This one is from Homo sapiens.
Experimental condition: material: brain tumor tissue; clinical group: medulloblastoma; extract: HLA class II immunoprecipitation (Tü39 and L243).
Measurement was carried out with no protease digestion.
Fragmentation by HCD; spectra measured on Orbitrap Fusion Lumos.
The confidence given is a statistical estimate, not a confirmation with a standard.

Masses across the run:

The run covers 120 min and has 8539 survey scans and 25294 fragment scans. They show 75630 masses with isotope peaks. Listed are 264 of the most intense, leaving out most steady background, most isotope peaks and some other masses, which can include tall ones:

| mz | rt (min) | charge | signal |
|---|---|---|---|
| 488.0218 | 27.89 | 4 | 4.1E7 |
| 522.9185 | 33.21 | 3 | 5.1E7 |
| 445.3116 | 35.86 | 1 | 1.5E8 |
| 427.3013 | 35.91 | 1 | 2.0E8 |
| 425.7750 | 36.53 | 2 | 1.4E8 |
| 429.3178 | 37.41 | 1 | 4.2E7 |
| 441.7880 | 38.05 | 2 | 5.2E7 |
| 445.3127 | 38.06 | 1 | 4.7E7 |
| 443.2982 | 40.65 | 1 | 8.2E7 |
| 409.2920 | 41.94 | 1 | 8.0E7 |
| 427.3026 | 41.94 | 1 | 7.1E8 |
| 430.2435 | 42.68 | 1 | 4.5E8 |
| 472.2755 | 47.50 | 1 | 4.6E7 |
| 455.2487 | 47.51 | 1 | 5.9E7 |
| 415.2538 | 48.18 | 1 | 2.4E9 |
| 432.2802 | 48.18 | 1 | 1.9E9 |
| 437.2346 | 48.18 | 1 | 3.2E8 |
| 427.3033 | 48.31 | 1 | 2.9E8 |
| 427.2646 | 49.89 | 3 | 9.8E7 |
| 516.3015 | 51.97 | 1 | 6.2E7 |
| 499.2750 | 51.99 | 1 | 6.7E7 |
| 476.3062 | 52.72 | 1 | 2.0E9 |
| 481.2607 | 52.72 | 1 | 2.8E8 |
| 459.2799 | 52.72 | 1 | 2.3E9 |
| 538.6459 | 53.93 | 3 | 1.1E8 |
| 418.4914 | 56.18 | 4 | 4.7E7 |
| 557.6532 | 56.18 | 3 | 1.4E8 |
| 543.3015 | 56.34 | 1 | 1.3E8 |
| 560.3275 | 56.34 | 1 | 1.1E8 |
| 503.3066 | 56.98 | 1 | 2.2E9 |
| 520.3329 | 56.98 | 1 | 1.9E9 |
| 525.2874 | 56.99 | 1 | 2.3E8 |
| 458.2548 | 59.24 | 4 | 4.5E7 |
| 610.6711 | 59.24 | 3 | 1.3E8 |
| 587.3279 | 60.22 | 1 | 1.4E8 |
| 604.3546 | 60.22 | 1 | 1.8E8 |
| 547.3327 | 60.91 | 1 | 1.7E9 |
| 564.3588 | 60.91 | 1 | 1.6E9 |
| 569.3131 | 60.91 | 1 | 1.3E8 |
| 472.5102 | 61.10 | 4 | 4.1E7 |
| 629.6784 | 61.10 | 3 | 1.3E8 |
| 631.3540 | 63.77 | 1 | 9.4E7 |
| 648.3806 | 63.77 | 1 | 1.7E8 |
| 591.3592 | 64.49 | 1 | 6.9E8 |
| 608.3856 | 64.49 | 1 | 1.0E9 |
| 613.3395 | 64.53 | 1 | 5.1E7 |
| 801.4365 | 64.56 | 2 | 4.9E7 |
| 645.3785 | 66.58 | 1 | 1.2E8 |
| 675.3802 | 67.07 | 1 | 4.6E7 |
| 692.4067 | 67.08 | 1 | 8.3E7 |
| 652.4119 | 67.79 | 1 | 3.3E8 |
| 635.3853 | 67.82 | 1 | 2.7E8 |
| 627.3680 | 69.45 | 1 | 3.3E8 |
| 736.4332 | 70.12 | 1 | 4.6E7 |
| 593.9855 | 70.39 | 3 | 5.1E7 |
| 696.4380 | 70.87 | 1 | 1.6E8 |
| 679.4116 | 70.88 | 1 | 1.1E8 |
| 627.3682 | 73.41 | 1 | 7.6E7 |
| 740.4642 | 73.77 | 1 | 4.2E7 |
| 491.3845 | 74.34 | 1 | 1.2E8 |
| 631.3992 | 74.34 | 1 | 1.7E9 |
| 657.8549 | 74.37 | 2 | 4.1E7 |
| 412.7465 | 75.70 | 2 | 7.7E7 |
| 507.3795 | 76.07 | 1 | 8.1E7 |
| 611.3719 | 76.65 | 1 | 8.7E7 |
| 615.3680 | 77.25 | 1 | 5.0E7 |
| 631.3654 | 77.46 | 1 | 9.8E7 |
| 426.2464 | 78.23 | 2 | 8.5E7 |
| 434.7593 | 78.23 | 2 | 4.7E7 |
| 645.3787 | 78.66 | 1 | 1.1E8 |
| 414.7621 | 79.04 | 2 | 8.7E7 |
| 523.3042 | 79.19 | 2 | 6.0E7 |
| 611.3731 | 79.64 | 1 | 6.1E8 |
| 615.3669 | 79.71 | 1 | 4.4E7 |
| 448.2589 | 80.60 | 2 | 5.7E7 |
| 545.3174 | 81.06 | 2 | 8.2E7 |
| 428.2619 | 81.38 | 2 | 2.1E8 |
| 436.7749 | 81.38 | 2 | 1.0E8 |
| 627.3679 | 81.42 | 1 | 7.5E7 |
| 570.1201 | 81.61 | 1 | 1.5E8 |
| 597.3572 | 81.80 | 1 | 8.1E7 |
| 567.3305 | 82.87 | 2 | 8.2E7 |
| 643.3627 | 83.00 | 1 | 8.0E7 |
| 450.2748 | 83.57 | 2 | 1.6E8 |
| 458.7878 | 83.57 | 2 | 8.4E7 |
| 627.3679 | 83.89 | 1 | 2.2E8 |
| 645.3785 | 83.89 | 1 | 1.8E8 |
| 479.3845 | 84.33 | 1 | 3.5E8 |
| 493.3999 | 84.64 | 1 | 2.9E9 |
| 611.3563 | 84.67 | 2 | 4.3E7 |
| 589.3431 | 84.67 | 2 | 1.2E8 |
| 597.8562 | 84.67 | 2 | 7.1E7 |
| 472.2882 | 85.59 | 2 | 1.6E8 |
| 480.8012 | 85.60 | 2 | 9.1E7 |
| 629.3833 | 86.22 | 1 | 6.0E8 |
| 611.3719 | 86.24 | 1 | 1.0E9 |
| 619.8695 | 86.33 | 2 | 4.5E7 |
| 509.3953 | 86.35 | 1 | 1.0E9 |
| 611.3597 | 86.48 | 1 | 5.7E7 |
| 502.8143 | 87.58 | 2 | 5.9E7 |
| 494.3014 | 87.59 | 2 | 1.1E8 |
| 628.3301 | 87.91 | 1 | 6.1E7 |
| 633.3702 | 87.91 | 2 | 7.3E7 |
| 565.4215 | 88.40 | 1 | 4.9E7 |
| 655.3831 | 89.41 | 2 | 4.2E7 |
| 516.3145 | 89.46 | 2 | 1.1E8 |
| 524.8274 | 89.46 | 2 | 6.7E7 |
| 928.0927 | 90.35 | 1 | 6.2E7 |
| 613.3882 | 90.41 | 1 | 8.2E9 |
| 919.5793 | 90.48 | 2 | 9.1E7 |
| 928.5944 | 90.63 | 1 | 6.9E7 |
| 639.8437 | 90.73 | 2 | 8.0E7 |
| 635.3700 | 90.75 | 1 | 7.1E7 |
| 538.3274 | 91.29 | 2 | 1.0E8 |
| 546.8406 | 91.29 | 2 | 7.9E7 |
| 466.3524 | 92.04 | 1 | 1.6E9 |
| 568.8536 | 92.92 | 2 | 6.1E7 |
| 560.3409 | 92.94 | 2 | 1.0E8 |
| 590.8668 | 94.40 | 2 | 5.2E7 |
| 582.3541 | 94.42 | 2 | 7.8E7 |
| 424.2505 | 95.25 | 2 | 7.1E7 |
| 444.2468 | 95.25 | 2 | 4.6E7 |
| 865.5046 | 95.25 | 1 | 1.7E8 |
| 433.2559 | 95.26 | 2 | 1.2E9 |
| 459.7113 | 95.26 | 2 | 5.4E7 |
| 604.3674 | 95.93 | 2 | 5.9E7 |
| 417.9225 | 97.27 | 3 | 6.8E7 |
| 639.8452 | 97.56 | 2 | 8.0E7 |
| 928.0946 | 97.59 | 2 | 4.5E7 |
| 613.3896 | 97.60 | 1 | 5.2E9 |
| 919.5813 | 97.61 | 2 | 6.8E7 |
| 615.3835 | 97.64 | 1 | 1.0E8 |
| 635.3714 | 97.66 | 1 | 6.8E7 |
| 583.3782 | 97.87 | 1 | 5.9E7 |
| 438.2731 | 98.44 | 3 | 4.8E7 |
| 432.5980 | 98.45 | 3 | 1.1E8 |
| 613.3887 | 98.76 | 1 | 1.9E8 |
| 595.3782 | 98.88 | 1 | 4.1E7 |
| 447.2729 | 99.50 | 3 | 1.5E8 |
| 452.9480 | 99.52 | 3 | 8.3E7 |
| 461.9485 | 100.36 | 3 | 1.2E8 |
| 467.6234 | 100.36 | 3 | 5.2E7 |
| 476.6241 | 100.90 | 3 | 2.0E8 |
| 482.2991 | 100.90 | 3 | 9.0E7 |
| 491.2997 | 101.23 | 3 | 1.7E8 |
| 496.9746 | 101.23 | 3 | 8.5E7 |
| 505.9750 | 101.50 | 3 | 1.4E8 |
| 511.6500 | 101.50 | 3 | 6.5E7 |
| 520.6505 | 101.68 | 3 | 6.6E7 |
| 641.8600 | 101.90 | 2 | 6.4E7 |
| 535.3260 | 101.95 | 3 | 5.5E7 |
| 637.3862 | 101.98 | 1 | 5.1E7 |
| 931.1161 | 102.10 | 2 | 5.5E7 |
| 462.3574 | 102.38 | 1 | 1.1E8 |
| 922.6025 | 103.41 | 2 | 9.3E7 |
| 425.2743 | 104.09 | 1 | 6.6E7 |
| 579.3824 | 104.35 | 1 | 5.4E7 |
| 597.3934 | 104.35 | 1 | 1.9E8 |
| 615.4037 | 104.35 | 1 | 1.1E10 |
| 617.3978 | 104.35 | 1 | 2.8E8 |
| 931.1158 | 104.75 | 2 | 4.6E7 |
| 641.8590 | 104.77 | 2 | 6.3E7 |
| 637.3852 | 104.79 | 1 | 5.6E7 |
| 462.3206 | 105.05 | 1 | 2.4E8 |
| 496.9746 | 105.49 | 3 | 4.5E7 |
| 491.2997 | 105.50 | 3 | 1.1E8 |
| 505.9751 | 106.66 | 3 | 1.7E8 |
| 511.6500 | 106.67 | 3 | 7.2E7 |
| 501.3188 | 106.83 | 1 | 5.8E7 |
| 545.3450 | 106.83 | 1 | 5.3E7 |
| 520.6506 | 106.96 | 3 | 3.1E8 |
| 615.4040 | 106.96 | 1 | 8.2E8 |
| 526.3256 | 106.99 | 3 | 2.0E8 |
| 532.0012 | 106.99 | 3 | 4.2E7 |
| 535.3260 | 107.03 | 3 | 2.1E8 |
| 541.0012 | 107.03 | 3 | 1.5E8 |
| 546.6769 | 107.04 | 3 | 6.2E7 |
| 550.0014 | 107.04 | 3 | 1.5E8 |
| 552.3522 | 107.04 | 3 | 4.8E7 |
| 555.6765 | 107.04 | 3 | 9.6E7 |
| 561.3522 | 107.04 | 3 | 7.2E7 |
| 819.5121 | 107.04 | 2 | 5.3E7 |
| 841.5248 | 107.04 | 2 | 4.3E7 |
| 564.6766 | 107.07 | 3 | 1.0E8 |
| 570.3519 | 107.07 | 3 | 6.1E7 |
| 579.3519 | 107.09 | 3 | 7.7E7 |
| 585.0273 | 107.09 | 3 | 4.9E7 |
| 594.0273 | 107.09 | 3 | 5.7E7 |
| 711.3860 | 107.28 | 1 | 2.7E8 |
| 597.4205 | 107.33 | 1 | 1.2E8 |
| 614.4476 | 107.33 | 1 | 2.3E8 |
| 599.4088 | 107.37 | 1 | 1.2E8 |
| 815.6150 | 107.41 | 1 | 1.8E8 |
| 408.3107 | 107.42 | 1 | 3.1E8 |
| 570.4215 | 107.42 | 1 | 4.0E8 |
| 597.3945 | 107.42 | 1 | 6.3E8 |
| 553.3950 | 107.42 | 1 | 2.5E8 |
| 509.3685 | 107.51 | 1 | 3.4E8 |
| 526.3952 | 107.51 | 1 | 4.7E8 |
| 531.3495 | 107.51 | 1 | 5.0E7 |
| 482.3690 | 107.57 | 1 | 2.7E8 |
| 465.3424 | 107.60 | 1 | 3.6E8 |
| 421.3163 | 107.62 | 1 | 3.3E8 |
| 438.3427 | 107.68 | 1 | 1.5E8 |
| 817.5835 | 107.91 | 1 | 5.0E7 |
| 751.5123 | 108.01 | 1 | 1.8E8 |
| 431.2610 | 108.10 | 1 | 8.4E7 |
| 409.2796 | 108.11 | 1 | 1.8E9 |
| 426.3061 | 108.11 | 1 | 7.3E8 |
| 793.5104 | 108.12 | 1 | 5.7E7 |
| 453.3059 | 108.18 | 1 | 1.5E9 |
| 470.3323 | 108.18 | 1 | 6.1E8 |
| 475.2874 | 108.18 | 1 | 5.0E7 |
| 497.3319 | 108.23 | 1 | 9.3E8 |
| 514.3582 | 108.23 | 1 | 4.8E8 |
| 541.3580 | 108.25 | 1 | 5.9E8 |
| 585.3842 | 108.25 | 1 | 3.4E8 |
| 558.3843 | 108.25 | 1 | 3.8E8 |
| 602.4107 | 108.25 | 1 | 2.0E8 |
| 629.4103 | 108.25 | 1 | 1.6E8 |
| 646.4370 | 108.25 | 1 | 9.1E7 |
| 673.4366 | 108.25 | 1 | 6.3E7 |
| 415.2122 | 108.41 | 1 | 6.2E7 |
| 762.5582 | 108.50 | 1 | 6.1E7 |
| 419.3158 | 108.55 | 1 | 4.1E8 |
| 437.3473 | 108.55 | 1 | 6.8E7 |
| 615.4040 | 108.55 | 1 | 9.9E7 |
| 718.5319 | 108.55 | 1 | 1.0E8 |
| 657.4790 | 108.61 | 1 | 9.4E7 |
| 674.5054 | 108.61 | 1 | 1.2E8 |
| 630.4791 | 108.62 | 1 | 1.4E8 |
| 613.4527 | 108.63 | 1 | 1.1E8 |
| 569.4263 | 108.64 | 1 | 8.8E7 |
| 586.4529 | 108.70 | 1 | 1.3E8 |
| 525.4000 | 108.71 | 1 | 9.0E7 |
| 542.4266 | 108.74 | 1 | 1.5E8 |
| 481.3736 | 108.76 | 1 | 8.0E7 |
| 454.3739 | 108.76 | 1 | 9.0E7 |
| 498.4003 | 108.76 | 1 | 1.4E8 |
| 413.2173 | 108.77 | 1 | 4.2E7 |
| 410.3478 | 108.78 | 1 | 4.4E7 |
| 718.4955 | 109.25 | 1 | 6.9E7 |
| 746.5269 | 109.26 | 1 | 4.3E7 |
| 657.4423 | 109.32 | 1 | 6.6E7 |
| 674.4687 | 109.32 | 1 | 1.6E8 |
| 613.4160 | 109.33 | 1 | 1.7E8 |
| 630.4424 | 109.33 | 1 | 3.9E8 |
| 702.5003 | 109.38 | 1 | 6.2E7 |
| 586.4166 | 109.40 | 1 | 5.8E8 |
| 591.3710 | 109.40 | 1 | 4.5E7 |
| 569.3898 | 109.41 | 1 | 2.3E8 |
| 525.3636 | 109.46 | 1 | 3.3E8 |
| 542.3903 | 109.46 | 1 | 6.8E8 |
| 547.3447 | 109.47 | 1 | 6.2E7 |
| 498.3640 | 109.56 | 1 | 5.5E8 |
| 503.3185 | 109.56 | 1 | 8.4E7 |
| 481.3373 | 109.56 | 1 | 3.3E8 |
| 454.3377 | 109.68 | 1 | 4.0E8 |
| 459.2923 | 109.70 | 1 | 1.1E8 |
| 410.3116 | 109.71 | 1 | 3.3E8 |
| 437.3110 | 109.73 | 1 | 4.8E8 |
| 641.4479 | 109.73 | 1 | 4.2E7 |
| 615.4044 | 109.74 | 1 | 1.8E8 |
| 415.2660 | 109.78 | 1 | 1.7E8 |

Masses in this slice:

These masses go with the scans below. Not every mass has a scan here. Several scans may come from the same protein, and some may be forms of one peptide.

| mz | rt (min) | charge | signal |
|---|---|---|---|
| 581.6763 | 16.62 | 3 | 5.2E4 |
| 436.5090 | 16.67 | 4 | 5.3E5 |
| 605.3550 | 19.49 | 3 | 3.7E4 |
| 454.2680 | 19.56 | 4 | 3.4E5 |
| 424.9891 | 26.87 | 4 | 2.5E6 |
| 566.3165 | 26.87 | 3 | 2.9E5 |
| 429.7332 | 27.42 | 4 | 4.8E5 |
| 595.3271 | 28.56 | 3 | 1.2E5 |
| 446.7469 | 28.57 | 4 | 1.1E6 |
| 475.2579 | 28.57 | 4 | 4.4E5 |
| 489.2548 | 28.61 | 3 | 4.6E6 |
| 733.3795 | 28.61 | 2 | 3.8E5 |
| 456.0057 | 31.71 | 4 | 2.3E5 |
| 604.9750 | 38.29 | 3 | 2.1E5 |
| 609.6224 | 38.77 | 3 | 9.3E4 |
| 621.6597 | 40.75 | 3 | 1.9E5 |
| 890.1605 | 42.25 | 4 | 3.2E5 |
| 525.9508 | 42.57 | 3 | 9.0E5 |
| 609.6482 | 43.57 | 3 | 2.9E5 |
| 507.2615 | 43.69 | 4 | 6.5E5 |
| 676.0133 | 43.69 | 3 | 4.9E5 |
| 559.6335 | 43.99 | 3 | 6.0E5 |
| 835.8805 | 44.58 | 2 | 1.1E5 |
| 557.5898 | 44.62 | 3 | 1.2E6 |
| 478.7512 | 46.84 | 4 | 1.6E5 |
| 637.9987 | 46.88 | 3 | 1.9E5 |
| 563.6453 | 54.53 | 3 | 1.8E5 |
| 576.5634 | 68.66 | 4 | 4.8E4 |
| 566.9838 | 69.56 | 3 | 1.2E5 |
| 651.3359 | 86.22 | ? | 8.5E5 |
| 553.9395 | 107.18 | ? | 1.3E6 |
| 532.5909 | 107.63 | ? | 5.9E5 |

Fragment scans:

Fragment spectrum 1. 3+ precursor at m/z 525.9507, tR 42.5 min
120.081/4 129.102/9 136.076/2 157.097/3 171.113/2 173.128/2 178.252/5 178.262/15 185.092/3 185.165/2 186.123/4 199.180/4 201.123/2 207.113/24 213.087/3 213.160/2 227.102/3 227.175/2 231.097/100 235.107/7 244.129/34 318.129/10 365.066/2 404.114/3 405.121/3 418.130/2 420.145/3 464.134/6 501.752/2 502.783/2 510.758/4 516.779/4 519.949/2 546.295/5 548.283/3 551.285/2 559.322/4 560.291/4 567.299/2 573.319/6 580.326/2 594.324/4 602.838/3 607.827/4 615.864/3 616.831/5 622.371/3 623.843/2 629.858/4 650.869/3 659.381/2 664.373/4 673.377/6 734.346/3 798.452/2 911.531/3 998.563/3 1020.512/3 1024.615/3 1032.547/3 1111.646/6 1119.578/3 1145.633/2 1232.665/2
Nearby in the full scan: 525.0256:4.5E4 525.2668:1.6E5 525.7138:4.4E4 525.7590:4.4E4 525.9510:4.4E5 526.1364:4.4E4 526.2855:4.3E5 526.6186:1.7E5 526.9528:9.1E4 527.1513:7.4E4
Best match: SFGKQGEKAVLLSPD
Estimated confidence: 99%
From: MAM domain-containing protein 2 (MAMDC2, Q7Z304)
Fragment ions: y2 = 231.097; a2 = 207.113; y3 = 318.129; b2 = 235.107; b11(2+) = 573.319; b13(2+) = 673.377; internal LL-CO = 199.180; internal GK = 186.123; b13-H2O(2+) = 664.373; Imm-F = 120.081; b12(2+) = 629.858; b10(2+) = 516.779; b7 = 734.346; internal SP = 185.092; b10 = 1032.547; b5 = 548.283; y2-H2O = 213.087; internal SP-CO = 157.097; internal VL = 213.160; internal AV = 171.113; internal VL-CO = 185.165; internal LS-CO = 173.128; parent-H2O(3+) = 519.949; internal LS = 201.123; internal LL = 227.175; b11 = 1145.633

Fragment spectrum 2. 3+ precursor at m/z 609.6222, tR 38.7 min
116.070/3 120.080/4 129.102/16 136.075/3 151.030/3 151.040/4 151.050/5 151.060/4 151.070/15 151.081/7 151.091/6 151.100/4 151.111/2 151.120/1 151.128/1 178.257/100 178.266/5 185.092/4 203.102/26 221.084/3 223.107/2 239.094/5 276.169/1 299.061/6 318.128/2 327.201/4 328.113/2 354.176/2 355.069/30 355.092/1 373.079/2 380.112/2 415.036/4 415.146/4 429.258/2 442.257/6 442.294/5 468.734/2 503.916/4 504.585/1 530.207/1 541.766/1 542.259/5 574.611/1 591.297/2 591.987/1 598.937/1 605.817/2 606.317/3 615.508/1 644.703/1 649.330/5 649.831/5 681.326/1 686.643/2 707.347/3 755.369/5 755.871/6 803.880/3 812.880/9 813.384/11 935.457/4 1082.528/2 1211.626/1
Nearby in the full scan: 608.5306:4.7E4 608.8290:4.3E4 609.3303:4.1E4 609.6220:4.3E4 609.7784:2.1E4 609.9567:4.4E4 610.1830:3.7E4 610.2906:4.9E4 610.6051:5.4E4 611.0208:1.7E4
Best match: RSGKYDLDFKSPDDPS
Estimated confidence: 99%
From: Alpha-enolase (ENO1, P06733)
Fragment ions: y2 = 203.102; b14(2+) isotope = 813.384; b14(2+) = 812.880; b13(2+) isotope = 755.871; b13(2+) = 755.369; b11(2+) isotope = 649.831; b11(2+) = 649.330; y4-H2O = 415.146; Imm-F = 120.080; b8 = 935.457; y2-H2O = 185.092; Imm-Y = 136.075; b14-H2O(2+) = 803.880; b6 = 707.347; b6(2+) = 354.176; internal PDD = 328.113; b9 = 1082.528; b10(2+) = 605.817; y3 = 318.128; b4 = 429.258; b9(2+) = 541.766; y5 = 530.207

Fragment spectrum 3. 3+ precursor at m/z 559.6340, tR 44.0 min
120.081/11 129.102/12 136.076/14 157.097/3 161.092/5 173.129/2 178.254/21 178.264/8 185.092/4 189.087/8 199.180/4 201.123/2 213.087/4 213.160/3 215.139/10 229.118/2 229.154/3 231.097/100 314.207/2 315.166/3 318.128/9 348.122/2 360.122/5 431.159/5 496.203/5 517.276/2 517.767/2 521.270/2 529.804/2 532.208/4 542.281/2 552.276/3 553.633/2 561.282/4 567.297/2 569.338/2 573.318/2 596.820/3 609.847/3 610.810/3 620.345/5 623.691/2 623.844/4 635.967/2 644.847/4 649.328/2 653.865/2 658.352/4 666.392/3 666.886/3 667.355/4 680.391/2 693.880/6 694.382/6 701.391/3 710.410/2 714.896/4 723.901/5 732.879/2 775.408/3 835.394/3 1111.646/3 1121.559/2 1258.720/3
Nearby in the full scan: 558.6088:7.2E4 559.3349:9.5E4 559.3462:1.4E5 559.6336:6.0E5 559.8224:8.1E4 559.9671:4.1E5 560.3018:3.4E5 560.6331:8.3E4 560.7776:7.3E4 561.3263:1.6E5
Compared with scan 1, this peptide measures about 101.05 Da heavier. Recurring here: scan 1's y2 and y3. Shifted by that mass, divided by the ion's charge: that scan's b5 to 649.328 (b6 here), b7 to 835.394 (b8 here), b10(2+) to 567.297 (b11(2+) here), b11(2+) to 623.844 (b12(2+) here), b12(2+) to 680.391 (b13(2+) here).
Best match: TSFGKQGEKAVLLSPD
Estimated confidence: 99%
From: MAM domain-containing protein 2 (MAMDC2, Q7Z304)
Fragment ions: y2 = 231.097; Imm-F = 120.081; y3 = 318.128; b2 = 189.087; a2 = 161.092; b14(2+) = 723.901; b14-H2O(2+) = 714.896; b12(2+) = 623.844; y2-H2O = 213.087; internal SP = 185.092; internal GEK = 315.166; b8 = 835.394; internal SP-CO = 157.097; internal VL = 213.160; b6 = 649.328; b13(2+) = 680.391; b5 = 521.270; b11(2+) = 567.297; b10(2+) = 517.767; parent-H2O(3+) = 553.633; internal LLS = 314.207; internal LS = 201.123; internal LS-CO = 173.129

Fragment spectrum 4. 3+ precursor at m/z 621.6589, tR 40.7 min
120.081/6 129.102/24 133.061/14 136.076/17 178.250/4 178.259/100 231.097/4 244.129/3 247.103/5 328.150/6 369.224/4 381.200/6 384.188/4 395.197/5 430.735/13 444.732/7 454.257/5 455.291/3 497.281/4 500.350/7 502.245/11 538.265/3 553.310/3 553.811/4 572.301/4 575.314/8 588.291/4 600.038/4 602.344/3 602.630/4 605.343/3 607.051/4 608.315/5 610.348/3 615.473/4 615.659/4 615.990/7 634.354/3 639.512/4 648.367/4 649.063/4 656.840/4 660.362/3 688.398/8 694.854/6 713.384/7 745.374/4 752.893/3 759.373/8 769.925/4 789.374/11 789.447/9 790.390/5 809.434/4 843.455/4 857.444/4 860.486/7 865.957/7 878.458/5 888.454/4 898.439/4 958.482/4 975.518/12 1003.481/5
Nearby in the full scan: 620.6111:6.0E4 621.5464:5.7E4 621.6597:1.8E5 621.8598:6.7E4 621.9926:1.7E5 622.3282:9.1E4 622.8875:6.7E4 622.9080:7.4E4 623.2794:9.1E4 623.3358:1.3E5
Best match: RPKDYEVDATLKSLNN
Estimated confidence: 99%
From: Collagen alpha-2(I) chain (COL1A2, P08123)
Fragment ions: Imm-Y = 136.076; y1 = 133.061; y9 = 975.518; b8(2+) = 502.245; y7 = 789.447; y6 = 688.398; y5 = 575.314; y8 = 860.486; b15(2+) = 865.957; b7(2+) = 444.732; parent-H2O(3+) isotope = 615.990; b8 = 1003.481; b6(2+) = 395.197; y2 = 247.103; b7 = 888.454; y9-NH3 = 958.482; b4 = 497.281; b15-NH3(2+) = 857.444; b10(2+) = 588.291; y8-NH3 = 843.455; parent-H2O(3+) = 615.659

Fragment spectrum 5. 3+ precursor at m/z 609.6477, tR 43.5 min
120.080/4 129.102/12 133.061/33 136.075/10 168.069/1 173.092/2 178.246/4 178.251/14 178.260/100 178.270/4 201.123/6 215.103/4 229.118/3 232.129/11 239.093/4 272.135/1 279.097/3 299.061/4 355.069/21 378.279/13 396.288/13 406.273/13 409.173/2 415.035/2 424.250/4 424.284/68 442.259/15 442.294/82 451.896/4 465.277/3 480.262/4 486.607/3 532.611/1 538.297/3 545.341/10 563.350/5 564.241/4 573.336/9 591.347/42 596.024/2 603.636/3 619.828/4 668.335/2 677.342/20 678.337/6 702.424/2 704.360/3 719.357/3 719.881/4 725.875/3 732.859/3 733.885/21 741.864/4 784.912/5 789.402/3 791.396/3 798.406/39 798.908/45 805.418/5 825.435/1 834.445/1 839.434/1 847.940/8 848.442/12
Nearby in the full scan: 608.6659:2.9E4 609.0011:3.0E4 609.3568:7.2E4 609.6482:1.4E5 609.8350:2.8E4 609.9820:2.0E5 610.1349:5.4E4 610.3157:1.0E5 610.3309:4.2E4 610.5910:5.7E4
Best match: RDYELKKAAYDIEVN
Estimated confidence: 99%
From: Flotillin-1 (FLOT1, O75955)
Fragment ions: b13(2+) isotope = 798.908; b13(2+) = 798.406; y1 = 133.061; b12(2+) = 733.885; b11(2+) = 677.342; b14(2+) isotope = 848.442; y2 = 232.129; Imm-Y = 136.075; b14(2+) = 847.940; b6 = 805.418; b10(2+) = 619.828; y2-NH3 = 215.103; b4 = 564.241; b9(2+) = 538.297; b13-H2O(2+) = 789.402; b11-H2O(2+) = 668.335; b2 = 272.135; b14-NH3(2+) = 839.434

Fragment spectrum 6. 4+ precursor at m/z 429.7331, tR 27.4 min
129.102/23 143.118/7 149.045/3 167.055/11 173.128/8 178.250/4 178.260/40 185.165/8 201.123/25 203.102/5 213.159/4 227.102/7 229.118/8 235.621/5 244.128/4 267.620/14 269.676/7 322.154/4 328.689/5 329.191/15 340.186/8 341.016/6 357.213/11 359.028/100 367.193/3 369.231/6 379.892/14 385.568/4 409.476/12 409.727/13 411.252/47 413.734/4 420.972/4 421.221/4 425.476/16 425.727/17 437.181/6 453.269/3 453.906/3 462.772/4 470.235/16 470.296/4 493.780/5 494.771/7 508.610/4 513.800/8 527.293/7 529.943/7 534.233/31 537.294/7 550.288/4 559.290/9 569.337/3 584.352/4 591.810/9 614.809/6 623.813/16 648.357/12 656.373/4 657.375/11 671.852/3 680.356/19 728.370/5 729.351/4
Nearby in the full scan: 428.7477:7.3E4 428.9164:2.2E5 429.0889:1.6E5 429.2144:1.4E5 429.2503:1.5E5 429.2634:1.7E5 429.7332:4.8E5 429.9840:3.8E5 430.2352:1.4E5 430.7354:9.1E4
Best match: KDILEEKRAVPDRM(ox)
Estimated confidence: 99%
From: HLA class II histocompatibility antigen, DP beta 1 chain (HLA-DPB1, P04440)
Fragment ions: y4 = 534.233; y11(2+) = 680.356; parent-NH3(4+) isotope = 425.727; y4-CH4SO = 470.235; y10(2+) = 623.813; parent-NH3(4+) = 425.476; y4(2+) = 267.620; y11-CH4SO(2+) = 648.357; b3 = 357.213; y9(2+) = 559.290; y10-CH4SO(2+) = 591.810; b3-NH3 = 340.186; b2-NH3 = 227.102; y13(3+) = 529.943; y8(2+) = 494.771; y9-CH4SO(2+) = 527.293; y3 = 437.181; y10-H2O(2+) = 614.809; y4-CH4SO(2+) = 235.621; parent-CH4SO(4+) = 413.734; b2 = 244.128; y8-CH4SO(2+) = 462.772; y2 = 322.154; b4 = 470.296; y9-H2O(2+) = 550.288; b4-NH3 = 453.269; y11(3+) = 453.906

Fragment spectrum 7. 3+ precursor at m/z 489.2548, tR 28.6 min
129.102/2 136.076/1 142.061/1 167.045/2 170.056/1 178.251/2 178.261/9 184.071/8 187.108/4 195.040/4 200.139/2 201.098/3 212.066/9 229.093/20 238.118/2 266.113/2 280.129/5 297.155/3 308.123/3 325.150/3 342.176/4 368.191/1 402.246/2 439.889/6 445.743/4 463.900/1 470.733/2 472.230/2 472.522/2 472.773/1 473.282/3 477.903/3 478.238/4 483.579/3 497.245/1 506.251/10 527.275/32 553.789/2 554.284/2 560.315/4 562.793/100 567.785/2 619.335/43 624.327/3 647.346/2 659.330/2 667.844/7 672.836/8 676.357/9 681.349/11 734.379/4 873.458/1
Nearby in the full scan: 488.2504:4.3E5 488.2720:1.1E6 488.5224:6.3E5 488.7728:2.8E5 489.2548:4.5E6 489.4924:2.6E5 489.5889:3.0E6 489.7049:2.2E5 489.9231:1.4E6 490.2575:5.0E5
Best match: NNIAYRSSSANRL
Estimated confidence: 99%
From: Cartilage acidic protein 1 (CRTAC1, Q9NQ79)
Fragment ions: y10(2+) = 562.793; y11(2+) = 619.335; y9(2+) = 527.275; b2 = 229.093; y12(2+) = 676.357; b2-NH3 = 212.066; y8(2+) = 445.743; y5 = 560.315; b3 = 342.176; internal AYRS = 478.238; y7 = 734.379; a2 = 201.098; y4 = 473.282; parent-NH3(3+) = 483.579; b3-NH3 = 325.150; y10-NH3(2+) = 554.284; y10-H2O(2+) = 553.789; y6 = 647.346; y3 = 402.246; Imm-Y = 136.076; b9(2+) = 497.245; y8-NH3 = 873.458

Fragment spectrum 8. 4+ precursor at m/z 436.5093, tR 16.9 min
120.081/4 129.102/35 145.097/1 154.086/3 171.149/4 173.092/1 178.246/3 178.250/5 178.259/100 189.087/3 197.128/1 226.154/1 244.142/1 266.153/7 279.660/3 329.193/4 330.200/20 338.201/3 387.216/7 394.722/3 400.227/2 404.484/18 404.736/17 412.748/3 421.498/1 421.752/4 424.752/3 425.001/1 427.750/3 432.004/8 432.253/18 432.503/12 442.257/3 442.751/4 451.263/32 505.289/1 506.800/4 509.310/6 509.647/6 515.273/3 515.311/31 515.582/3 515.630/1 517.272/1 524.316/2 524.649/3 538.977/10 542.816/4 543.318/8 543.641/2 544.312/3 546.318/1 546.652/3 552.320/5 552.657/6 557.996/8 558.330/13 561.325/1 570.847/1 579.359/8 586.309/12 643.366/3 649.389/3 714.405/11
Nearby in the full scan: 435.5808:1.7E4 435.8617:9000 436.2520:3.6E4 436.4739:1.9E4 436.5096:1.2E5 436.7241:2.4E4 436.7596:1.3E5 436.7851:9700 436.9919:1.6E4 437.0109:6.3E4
Best match: ATRWAKKIEARERK
Estimated confidence: 99%
From: Large ribosomal subunit protein eL14 (RPL14, P50914)
Fragment ions: y1-H2O = 129.102; y7(2+) = 451.263; y8(2+) = 515.311; y5(2+) = 330.200; y3 = 432.253; y13(3+) isotope = 558.330; b5 = 586.309; b6 = 714.405; y13(3+) = 557.996; y9(2+) = 579.359; parent-H2O(4+) = 432.004; b3 = 329.193; b7(2+) = 421.752; y7-NH3(2+) = 442.751; y8-NH3(2+) = 506.800; b9(2+) = 542.816; y12(3+) isotope = 524.649; b7-H2O(2+) = 412.748; b4 = 515.273; y7-H2O(2+) = 442.257; y6(2+) = 394.722; y12(3+) = 524.316; y9-NH3(2+) = 570.847; b2 = 173.092; a2 = 145.097

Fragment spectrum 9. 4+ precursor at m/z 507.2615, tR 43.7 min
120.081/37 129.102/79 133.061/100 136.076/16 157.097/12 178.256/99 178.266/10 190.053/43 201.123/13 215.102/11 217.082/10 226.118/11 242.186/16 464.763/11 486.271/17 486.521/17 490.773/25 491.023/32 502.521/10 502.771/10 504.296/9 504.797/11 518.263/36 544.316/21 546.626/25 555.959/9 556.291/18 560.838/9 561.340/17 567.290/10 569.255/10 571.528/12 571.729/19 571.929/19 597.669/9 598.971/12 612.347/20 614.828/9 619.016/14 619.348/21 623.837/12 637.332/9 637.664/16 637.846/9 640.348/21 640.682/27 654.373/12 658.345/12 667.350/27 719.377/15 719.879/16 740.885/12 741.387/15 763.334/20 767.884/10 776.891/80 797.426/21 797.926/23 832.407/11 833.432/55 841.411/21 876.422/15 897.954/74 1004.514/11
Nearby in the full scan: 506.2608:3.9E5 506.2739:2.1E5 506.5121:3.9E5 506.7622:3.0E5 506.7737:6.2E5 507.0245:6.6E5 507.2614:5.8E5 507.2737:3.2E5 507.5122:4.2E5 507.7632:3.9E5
Relative to scan 5, this peptide measures about 199.10 Da heavier. Shared peaks include scan 5's y1. Moved by the same mass, divided by the ion's charge: scan 5's b4 to 763.334 (b6 here), b6 to 1004.514 (b8 here), b9(2+) to 637.846 (b11(2+) here), b10(2+) to 719.377 (b12(2+) here), b11(2+) to 776.891 (b13(2+) here).
Best match: AQRDYELKKAAYDIEVN
Estimated confidence: 99%
From: Flotillin-1 (FLOT1, O75955)
Fragment ions: y1 = 133.061; b13(2+) = 776.891; b15(2+) = 897.954; b14(2+) = 833.432; b13(3+) = 518.263; b6 = 763.334; b12(2+) isotope = 719.879; Imm-Y = 136.076; b12(2+) = 719.377; b7 = 876.422; y11-NH3(2+) = 623.837; b15(3+) = 598.971; y2-NH3 = 215.102; b8 = 1004.514; b13-H2O(2+) = 767.884; y10-NH3(2+) = 567.290; b11(2+) = 637.846; b14(3+) = 555.959

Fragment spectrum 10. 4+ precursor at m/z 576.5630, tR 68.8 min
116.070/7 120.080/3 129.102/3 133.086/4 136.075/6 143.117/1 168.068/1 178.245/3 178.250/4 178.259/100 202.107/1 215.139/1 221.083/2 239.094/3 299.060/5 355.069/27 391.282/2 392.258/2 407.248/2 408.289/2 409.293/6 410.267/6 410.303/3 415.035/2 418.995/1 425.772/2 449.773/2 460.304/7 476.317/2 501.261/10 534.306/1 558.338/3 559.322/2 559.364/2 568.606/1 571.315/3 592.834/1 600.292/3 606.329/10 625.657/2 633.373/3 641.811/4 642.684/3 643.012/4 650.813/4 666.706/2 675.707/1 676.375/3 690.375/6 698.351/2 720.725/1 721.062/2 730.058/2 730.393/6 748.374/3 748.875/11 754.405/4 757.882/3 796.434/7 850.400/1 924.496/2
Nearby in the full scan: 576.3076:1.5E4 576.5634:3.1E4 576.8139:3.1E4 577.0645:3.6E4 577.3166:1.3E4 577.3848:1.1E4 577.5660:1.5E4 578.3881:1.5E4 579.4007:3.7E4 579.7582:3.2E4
Best match: TPDIRRFDPIPAQYVRVYP
Estimated confidence: 99%
From: Neuropilin-2 (NRP2, O60462)
Fragment ions: b8(2+) = 501.261; b10(2+) = 606.329; y1 = 116.070; y6 = 796.434; Imm-Y = 136.075; b12(2+) = 690.375; b16(3+) isotope = 643.012; b13(2+) = 754.405; y5 = 633.373; b16(3+) = 642.684; Imm-F = 120.080; b18(3+) = 730.058; y7 = 924.496; b17(3+) = 675.707; y4 = 534.306

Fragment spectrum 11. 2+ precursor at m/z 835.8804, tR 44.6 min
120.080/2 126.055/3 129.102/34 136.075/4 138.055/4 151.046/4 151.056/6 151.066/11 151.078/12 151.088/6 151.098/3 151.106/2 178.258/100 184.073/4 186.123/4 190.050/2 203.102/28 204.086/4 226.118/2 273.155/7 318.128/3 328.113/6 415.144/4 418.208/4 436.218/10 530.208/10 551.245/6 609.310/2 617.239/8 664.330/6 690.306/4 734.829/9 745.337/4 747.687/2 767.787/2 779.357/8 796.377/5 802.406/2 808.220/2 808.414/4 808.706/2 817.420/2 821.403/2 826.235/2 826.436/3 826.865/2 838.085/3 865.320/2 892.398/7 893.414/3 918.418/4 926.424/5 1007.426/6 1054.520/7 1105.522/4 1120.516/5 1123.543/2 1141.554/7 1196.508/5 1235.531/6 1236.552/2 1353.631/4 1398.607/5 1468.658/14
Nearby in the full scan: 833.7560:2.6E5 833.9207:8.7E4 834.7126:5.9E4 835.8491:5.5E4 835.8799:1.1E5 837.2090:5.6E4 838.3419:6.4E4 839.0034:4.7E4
Relative to scan 2, the neutral mass is about 156.10 Da lighter. The peaks in common include that scan's y2, y3 and y5. Moved by the same mass, divided by the ion's charge: scan 2's b4 to 273.155 (b3 here), b6 to 551.245 (b5 here), b8 to 779.357 (b7 here), b9 to 926.424 (b8 here), b14(2+) to 734.829 (b13(2+) here).
Best match: SGKYDLDFKSPDDPS
Estimated confidence: 99%
From: Alpha-enolase (ENO1, P06733)
Fragment ions: y2 = 203.102; b13 = 1468.658; b4 = 436.218; y5 = 530.208; b13(2+) = 734.829; y6 = 617.239; b7 = 779.357; b10 = 1141.554; y8 = 892.398; b3 = 273.155; b9 = 1054.520; b5 = 551.245; y11 = 1235.531; b6 = 664.330; internal PDD = 328.113; y9 = 1007.426; y12 = 1398.607; b8 = 926.424; y10 = 1120.516; Imm-Y = 136.075; y4-H2O = 415.144; b12 = 1353.631; b4-H2O = 418.208; y7 = 745.337; internal GK = 186.123; y3 = 318.128; b10-H2O = 1123.543; Imm-F = 120.080

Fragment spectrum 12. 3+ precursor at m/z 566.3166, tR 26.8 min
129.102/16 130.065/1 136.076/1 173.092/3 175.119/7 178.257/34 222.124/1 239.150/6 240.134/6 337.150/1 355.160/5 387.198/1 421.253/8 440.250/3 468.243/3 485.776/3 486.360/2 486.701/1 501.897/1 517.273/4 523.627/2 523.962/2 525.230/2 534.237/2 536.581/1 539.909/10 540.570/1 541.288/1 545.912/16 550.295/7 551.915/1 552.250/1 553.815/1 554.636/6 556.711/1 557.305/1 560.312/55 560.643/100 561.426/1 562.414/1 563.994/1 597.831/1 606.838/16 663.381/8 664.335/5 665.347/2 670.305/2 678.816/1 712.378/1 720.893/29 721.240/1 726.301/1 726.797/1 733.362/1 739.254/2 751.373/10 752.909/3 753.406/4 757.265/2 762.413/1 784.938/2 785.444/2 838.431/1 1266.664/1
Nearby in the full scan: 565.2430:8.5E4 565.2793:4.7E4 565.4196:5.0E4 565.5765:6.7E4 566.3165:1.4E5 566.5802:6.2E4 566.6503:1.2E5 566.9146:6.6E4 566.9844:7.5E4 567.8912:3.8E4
Best match: QKDILEEKRAVPDR
Estimated confidence: 99%
From: HLA class II histocompatibility antigen, DP beta 1 chain (HLA-DPB1, P04440)
Fragment ions: parent-NH3(3+) = 560.643; parent-H2O(3+) = 560.312; y12(2+) = 720.893; y10(2+) = 606.838; y11(2+) = 663.381; y7(2+) = 421.253; y9(2+) = 550.295; y1 = 175.119; b2-NH3 = 240.134; b2-H2O = 239.150; b3-NH3 = 355.160; b13-NH3(2+) = 753.406; b13-H2O(2+) = 752.909; y8(2+) = 485.776; b4-NH3 = 468.243; y13(3+) isotope = 523.962; y13(2+) isotope = 785.444; y13(3+) = 523.627; y13(2+) = 784.938; y12-NH3(2+) = 712.378; y9-H2O(2+) = 541.288; b10-NH3(2+) = 597.831; y3 = 387.198; y5 = 557.305; b7-H2O = 838.431

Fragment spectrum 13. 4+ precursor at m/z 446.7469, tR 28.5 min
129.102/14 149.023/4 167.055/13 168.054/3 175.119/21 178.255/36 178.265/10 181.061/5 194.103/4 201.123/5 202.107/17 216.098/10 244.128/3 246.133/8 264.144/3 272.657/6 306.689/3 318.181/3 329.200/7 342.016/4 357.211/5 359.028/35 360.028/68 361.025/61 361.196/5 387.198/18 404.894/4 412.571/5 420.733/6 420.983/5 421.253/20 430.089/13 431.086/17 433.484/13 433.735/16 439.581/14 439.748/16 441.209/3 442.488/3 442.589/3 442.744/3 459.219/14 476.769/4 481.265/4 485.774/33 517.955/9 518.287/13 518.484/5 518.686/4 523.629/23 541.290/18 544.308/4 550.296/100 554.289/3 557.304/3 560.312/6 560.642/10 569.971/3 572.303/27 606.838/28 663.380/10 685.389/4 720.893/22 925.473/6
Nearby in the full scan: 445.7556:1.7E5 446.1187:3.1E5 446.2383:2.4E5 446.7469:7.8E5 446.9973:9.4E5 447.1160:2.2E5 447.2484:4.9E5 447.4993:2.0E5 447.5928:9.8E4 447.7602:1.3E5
Relative to scan 12, the neutral mass is about 87.03 Da heavier. The peaks in common include scan 12's y5, y7(2+), y8(2+), y9(2+), y10(2+), y11(2+), y12(2+) and y13(3+).
Best match: SQKDILEEKRAVPDR
Estimated confidence: 99%
From: HLA class II histocompatibility antigen, DP beta 1 chain (HLA-DPB1, P04440)
Fragment ions: y9(2+) = 550.296; y8(2+) = 485.774; y10(2+) = 606.838; b5 = 572.303; y13(3+) = 523.629; y12(2+) = 720.893; y1 = 175.119; y7(2+) = 421.253; y9-H2O(2+) = 541.290; y3 = 387.198; b4 = 459.219; b2 = 216.098; y11(2+) = 663.380; internal KDI = 357.211; y3(2+) = 194.103; b6 = 685.389; y8-H2O(2+) = 476.769; a5 = 544.308; y10(3+) = 404.894; parent-NH3(4+) = 442.488; y5 = 557.304; b5-H2O = 554.289; internal KD = 244.128; b4-H2O = 441.209; y11(3+) = 442.589

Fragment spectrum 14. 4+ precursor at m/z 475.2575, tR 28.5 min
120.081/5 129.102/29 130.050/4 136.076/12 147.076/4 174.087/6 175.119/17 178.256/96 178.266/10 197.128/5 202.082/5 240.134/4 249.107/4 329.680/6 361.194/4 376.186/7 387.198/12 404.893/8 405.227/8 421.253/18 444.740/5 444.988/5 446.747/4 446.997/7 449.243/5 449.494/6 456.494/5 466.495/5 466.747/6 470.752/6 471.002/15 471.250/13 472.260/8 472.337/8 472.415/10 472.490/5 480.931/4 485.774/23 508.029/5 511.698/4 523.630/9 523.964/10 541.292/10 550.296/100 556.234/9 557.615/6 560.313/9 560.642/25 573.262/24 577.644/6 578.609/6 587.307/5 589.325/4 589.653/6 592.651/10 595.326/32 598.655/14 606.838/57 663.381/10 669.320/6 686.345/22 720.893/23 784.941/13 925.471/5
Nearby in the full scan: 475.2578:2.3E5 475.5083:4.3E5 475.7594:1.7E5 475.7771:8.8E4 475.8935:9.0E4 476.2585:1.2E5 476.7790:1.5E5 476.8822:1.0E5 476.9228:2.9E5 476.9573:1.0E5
Against scan 13, the neutral mass is about 114.04 Da heavier. Shared peaks include scan 13's y7(2+), y8(2+), y9(2+), y10(2+), y10(3+), y11(2+), y12(2+) and y13(3+). Shifted by that mass: scan 13's b4 to 573.262 (b5 here), b5 to 686.345 (b6 here).
Best match: NSQKDILEEKRAVPDR
Estimated confidence: 99%
From: HLA class II histocompatibility antigen, DP beta 1 chain (HLA-DPB1, P04440)
Fragment ions: y9(2+) = 550.296; y10(2+) = 606.838; y15(3+) = 595.326; b5 = 573.262; y12(2+) = 720.893; y8(2+) = 485.774; b6 = 686.345; y7(2+) = 421.253; y1 = 175.119; parent-NH3(4+) = 471.002; y13(2+) = 784.941; parent-NH3(4+) isotope = 471.250; y3 = 387.198; y13(3+) isotope = 523.964; y9-H2O(2+) = 541.292; y11(2+) = 663.381; y13(3+) = 523.630; b5-NH3 = 556.234; y10(3+) isotope = 405.227; y10(3+) = 404.893; y15(4+) isotope = 446.997; a2 = 174.087; parent-H2O(4+) = 470.752; b6-NH3 = 669.320; internal VP = 197.128; b2 = 202.082; y15(4+) = 446.747; y12(3+) = 480.931

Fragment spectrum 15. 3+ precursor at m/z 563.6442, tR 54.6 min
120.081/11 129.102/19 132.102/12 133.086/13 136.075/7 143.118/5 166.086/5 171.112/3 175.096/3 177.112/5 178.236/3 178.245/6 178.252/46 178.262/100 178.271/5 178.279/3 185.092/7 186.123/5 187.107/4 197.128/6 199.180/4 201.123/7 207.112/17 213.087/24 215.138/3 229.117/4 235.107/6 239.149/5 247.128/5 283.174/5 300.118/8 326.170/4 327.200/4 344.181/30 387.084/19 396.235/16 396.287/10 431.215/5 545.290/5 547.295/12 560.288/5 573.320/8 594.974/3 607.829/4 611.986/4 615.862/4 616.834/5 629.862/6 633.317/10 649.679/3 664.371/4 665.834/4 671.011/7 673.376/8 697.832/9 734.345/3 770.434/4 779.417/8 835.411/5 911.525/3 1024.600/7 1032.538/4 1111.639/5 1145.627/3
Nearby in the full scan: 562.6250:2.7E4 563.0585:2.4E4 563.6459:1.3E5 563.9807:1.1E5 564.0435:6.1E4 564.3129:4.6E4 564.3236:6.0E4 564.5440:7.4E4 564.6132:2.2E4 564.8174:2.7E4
Against scan 1, this peptide measures about 113.08 Da heavier. Shared peaks include scan 1's b2, b7, b10, b11, b11(2+), b12(2+) and b13(2+). Shifted by that mass: scan 1's y2 to 344.181 (y3 here), y3 to 431.215 (y4 here).
Best match: SFGKQGEKAVLLSPDL
Estimated confidence: 99%
From: MAM domain-containing protein 2 (MAMDC2, Q7Z304)
Fragment ions: y3 = 344.181; a2 = 207.112; y1 = 132.102; Imm-F = 120.081; internal SPD = 300.118; b13(2+) = 673.376; b11(2+) = 573.320; b15(2+) = 779.417; b12(2+) = 629.862; b2 = 235.107; y4 = 431.215; y2 = 247.128; b10 = 1032.538; y2-H2O = 229.117; y3-H2O = 326.170; b13-H2O(2+) = 664.371; b11 = 1145.627; b7 = 734.345

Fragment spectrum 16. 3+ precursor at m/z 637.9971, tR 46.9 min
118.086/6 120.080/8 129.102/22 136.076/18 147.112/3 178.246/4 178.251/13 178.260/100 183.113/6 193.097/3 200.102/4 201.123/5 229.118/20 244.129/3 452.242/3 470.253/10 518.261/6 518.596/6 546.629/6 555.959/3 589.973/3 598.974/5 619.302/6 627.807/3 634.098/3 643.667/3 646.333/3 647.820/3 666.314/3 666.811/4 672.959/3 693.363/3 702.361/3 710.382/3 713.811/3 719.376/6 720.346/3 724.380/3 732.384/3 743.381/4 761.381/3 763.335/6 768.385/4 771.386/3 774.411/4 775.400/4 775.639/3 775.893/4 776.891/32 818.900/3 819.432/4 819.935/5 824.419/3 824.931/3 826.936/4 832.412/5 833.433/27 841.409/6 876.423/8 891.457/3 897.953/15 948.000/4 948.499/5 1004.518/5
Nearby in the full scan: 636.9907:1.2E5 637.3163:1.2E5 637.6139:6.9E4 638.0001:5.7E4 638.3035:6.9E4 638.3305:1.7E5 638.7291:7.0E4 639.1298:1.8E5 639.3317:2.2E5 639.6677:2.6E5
Relative to scan 9, the neutral mass is about 114.05 Da lighter. Shared peaks include scan 9's b6, b7, b8, b12(2+), b13(2+), b14(2+) and b15(2+).
Best match: AQRDYELKKAAYDIEV
Estimated confidence: 99%
From: Flotillin-1 (FLOT1, O75955)
Fragment ions: b13(2+) = 776.891; b14(2+) = 833.433; y2-H2O = 229.118; Imm-Y = 136.076; b15(2+) = 897.953; b7 = 876.423; b6 = 763.335; y1 = 118.086; b12(2+) = 719.376; b8 = 1004.518; b13-NH3(2+) = 768.385; b2 = 200.102

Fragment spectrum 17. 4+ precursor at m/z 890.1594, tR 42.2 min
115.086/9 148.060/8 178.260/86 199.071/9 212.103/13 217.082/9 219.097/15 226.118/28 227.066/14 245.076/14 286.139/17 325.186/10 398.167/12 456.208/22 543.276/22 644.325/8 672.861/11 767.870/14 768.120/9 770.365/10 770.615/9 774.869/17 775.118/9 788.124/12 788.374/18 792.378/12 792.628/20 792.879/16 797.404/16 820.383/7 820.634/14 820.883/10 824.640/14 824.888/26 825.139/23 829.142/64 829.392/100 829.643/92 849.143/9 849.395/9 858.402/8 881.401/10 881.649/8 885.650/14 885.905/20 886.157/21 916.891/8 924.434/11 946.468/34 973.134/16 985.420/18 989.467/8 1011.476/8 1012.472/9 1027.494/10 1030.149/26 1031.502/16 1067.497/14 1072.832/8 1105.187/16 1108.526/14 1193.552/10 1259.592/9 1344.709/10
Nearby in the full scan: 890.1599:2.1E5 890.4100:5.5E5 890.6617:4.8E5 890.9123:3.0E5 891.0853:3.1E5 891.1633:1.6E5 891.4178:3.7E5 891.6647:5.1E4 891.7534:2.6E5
Best match: no reliable match

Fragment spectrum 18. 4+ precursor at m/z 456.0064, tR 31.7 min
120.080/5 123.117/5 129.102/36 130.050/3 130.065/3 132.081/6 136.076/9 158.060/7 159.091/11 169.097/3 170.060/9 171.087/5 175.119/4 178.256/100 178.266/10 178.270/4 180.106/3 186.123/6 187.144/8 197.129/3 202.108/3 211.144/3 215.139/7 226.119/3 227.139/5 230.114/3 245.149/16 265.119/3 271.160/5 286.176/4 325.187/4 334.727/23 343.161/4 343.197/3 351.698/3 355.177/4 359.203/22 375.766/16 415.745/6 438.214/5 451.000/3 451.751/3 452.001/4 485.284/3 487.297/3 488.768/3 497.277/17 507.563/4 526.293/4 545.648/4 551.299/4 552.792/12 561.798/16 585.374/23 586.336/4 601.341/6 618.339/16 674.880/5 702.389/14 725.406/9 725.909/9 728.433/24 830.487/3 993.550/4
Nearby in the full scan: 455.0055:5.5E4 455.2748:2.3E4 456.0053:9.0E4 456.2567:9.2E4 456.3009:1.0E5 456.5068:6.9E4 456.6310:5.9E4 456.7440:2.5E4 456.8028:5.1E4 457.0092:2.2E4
Best match: WGKTIIEYKTNKPSR
Estimated confidence: 99%
From: Collagen alpha-2(I) chain (COL1A2, P08123)
Fragment ions: y3 = 359.203; y8(2+) = 497.277; y10(2+) = 618.339; y9(2+) = 561.798; y6 = 702.389; y9-H2O(2+) = 552.792; Imm-W = 159.091; y12(2+) isotope = 725.909; Imm-Y = 136.076; y12(2+) = 725.406; y7(2+) = 415.745; y5 = 601.341; y11(2+) = 674.880; b5 = 586.336; parent-NH3(4+) isotope = 452.001; b3-NH3 = 355.177; y1 = 175.119; y14(3+) = 545.648; y8 = 993.550; y7 = 830.487; y4 = 487.297; parent-NH3(4+) = 451.751; y3(2+) = 180.106; y6(2+) = 351.698; y8-NH3(2+) = 488.768

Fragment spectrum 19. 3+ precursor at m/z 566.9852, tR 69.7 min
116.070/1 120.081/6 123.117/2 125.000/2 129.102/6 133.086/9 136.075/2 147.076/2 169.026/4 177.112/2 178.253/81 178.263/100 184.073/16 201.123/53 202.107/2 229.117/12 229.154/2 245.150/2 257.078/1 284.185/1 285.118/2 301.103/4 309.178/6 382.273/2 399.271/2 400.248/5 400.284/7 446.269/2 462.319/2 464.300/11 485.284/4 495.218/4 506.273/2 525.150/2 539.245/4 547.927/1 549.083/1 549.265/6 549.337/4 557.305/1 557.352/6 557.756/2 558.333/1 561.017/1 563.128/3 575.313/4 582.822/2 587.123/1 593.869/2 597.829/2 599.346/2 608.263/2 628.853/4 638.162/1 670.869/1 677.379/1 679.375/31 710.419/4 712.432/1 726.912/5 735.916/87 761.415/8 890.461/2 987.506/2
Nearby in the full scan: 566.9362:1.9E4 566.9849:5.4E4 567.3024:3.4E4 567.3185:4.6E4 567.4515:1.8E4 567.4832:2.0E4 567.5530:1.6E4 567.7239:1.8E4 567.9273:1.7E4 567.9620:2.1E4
Best match: DILTRLPESVERLTG
Estimated confidence: 99%
From: Flotillin-1 (FLOT1, O75955)
Fragment ions: y13(2+) = 735.916; a2 = 201.123; y12(2+) = 679.375; b2 = 229.117; y7 = 761.415; y13-H2O(2+) = 726.912; y5 = 575.313; y11(2+) = 628.853; y9 = 987.506; y8 = 890.461; b5 = 599.346; y4 = 446.269; b6 = 712.432; y5-H2O = 557.305; y12-NH3(2+) = 670.869

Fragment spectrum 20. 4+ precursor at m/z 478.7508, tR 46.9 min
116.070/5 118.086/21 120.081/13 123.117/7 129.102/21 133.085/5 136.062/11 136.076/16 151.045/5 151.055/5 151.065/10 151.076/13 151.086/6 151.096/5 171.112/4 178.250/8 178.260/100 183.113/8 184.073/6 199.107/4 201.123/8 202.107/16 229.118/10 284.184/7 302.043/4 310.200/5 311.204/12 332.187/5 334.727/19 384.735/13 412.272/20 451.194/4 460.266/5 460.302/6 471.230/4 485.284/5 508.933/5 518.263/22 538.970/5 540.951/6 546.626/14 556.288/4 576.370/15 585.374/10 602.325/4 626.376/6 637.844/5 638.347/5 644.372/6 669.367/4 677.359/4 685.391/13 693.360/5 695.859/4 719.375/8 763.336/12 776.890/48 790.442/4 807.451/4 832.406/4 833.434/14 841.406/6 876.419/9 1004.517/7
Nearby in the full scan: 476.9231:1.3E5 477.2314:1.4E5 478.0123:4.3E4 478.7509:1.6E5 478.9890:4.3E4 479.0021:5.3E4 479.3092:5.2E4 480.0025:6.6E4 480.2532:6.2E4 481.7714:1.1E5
The same neutral mass as scan 16, in a different charge state and at about the same time. Recurring here: that scan's b6, b7, b8, b12(2+), b13(2+), b14(2+) and y1.
Best match: AQRDYELKKAAYDIEV
Estimated confidence: 99%
From: Flotillin-1 (FLOT1, O75955)
Fragment ions: b13(2+) = 776.890; b13(3+) = 518.263; y1 = 118.086; Imm-Y = 136.076; b14(2+) = 833.434; b6 = 763.336; y2-H2O = 229.118; b7 = 876.419; b12(2+) = 719.375; b8 = 1004.517; b11(2+) isotope = 638.347; b11(2+) = 637.844; b10(2+) = 602.325; b4 = 471.230

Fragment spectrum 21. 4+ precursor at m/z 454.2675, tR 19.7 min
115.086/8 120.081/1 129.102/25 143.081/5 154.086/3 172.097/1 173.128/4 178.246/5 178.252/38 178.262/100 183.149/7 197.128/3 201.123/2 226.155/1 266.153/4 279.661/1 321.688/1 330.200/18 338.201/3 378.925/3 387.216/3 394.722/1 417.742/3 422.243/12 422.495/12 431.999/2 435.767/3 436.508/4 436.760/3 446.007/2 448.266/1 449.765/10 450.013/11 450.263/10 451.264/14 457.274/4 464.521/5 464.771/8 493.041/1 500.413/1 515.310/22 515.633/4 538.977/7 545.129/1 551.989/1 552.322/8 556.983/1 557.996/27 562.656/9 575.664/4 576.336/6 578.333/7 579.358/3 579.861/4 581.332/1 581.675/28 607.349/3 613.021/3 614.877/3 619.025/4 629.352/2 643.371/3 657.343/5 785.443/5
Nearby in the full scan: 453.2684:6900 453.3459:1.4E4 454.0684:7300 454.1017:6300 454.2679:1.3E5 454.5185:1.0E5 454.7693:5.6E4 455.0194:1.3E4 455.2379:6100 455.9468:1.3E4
Relative to scan 8, this peptide measures about 71.03 Da heavier. The peaks in common include that scan's y5(2+), y6(2+), y7(2+), y8(2+), y9(2+) and y13(3+). Shifted by that mass, divided by the ion's charge: scan 8's b5 to 657.343 (b6 here), b6 to 785.443 (b7 here), b7(2+) to 457.274 (b8(2+) here), b9(2+) to 578.333 (b10(2+) here).
Best match: AATRWAKKIEARERK
Estimated confidence: 99%
From: Large ribosomal subunit protein eL14 (RPL14, P50914)
Fragment ions: y14(3+) = 581.675; y13(3+) = 557.996; y1-H2O = 129.102; y8(2+) = 515.310; y5(2+) = 330.200; y7(2+) = 451.264; parent-NH3(4+) = 450.013; parent-NH3(4+) isotope = 450.263; parent-H2O(4+) = 449.765; a2 = 115.086; b10(2+) = 578.333; b2 = 143.081; b6 = 657.343; b7 = 785.443; y14(4+) = 436.508; b8(2+) = 457.274; y9(2+) isotope = 579.861; y14(4+) isotope = 436.760; y9(2+) = 579.358; y10(2+) = 614.877; a6 = 629.352; y5-NH3(2+) = 321.688; y6(2+) = 394.722; b8-H2O(2+) = 448.266

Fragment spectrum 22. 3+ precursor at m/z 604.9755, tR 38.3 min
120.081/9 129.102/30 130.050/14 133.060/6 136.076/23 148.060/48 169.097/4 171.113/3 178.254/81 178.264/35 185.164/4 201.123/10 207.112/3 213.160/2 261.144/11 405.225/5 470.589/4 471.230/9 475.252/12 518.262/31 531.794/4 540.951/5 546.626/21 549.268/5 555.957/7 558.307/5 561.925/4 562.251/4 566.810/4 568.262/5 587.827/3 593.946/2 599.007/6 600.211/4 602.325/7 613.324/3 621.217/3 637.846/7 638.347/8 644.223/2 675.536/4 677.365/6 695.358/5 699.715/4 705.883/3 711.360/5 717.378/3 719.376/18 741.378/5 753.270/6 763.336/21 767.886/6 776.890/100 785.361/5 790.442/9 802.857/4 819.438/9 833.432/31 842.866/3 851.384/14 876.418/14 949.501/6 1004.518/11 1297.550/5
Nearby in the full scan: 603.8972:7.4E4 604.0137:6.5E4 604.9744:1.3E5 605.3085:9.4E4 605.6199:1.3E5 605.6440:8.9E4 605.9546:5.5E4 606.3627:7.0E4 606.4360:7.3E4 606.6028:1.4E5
Relative to scan 16, this peptide measures about 99.06 Da lighter. Recurring here: that scan's b6, b7, b8, b12(2+), b13(2+) and b14(2+).
Best match: AQRDYELKKAAYDIE
Estimated confidence: 99%
From: Flotillin-1 (FLOT1, O75955)
Fragment ions: b13(2+) = 776.890; y1 = 148.060; b14(2+) = 833.432; Imm-Y = 136.076; b6 = 763.336; b12(2+) = 719.376; b7 = 876.418; y1-H2O = 130.050; y2 = 261.144; b8 = 1004.518; b4 = 471.230; b11(2+) isotope = 638.347; b11(2+) = 637.846; b10(2+) = 602.325; b13-H2O(2+) = 767.886; b9(2+) = 566.810

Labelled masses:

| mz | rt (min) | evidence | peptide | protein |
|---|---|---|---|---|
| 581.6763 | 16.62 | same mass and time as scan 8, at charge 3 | ATRWAKKIEARERK | RPL14 |
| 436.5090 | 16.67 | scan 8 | ATRWAKKIEARERK | RPL14 |
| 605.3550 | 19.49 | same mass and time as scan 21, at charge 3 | AATRWAKKIEARERK | RPL14 |
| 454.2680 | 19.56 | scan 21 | AATRWAKKIEARERK | RPL14 |
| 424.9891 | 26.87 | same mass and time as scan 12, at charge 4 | QKDILEEKRAVPDR | HLA-DPB1 |
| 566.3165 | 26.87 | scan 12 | QKDILEEKRAVPDR | HLA-DPB1 |
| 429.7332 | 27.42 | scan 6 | KDILEEKRAVPDRM(ox) | HLA-DPB1 |
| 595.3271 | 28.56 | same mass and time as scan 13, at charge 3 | SQKDILEEKRAVPDR | HLA-DPB1 |
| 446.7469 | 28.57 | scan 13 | SQKDILEEKRAVPDR | HLA-DPB1 |
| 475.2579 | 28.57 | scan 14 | NSQKDILEEKRAVPDR | HLA-DPB1 |
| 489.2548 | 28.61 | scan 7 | NNIAYRSSSANRL | CRTAC1 |
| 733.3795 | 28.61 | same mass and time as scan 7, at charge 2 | NNIAYRSSSANRL | CRTAC1 |
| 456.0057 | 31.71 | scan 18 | WGKTIIEYKTNKPSR | COL1A2 |
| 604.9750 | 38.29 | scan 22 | AQRDYELKKAAYDIE | FLOT1 |
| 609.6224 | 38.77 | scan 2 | RSGKYDLDFKSPDDPS | ENO1 |
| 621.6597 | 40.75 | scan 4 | RPKDYEVDATLKSLNN | COL1A2 |
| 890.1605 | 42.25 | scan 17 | unknown | - |
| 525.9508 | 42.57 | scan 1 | SFGKQGEKAVLLSPD | MAMDC2 |
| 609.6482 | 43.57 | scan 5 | RDYELKKAAYDIEVN | FLOT1 |
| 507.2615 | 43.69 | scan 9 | AQRDYELKKAAYDIEVN | FLOT1 |
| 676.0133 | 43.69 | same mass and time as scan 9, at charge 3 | AQRDYELKKAAYDIEVN | FLOT1 |
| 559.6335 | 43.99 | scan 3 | TSFGKQGEKAVLLSPD | MAMDC2 |
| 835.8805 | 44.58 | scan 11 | SGKYDLDFKSPDDPS | ENO1 |
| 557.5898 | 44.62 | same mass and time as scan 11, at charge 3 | SGKYDLDFKSPDDPS | ENO1 |
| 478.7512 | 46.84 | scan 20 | AQRDYELKKAAYDIEV | FLOT1 |
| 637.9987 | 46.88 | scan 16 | AQRDYELKKAAYDIEV | FLOT1 |
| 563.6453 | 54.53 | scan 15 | SFGKQGEKAVLLSPDL | MAMDC2 |
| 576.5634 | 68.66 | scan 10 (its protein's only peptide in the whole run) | TPDIRRFDPIPAQYVRVYP | NRP2 (rests on one peptide) |
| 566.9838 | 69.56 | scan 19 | DILTRLPESVERLTG | FLOT1 |
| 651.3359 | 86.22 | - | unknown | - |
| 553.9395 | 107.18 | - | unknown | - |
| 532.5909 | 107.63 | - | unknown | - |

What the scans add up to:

- Scans 1, 3 and 15: 3 peptides of MAM domain-containing protein 2 (MAMDC2, Q7Z304). These scans cover residues 57-73 of its 686 residues.
- Scans 2 and 11: 2 peptides of Alpha-enolase (ENO1, P06733). These scans cover residues 253-268 of its 434 residues.
- Scans 4 and 18: 2 peptides of Collagen alpha-2(I) chain (COL1A2, P08123). These scans cover residues 1129-1144 and 1324-1338 of its 1366 residues.
- Scans 5, 9, 16, 19, 20 and 22: 5 peptides of Flotillin-1 (FLOT1, O75955). These scans cover residues 212-228 and 399-413 of its 427 residues.
- Scans 6, 12, 13 and 14: 4 peptides of HLA class II histocompatibility antigen, DP beta 1 chain (HLA-DPB1, P04440). These scans cover residues 89-105 of its 258 residues.
- Scans 8 and 21: 2 peptides of Large ribosomal subunit protein eL14 (RPL14, P50914). These scans cover residues 87-101 of its 215 residues.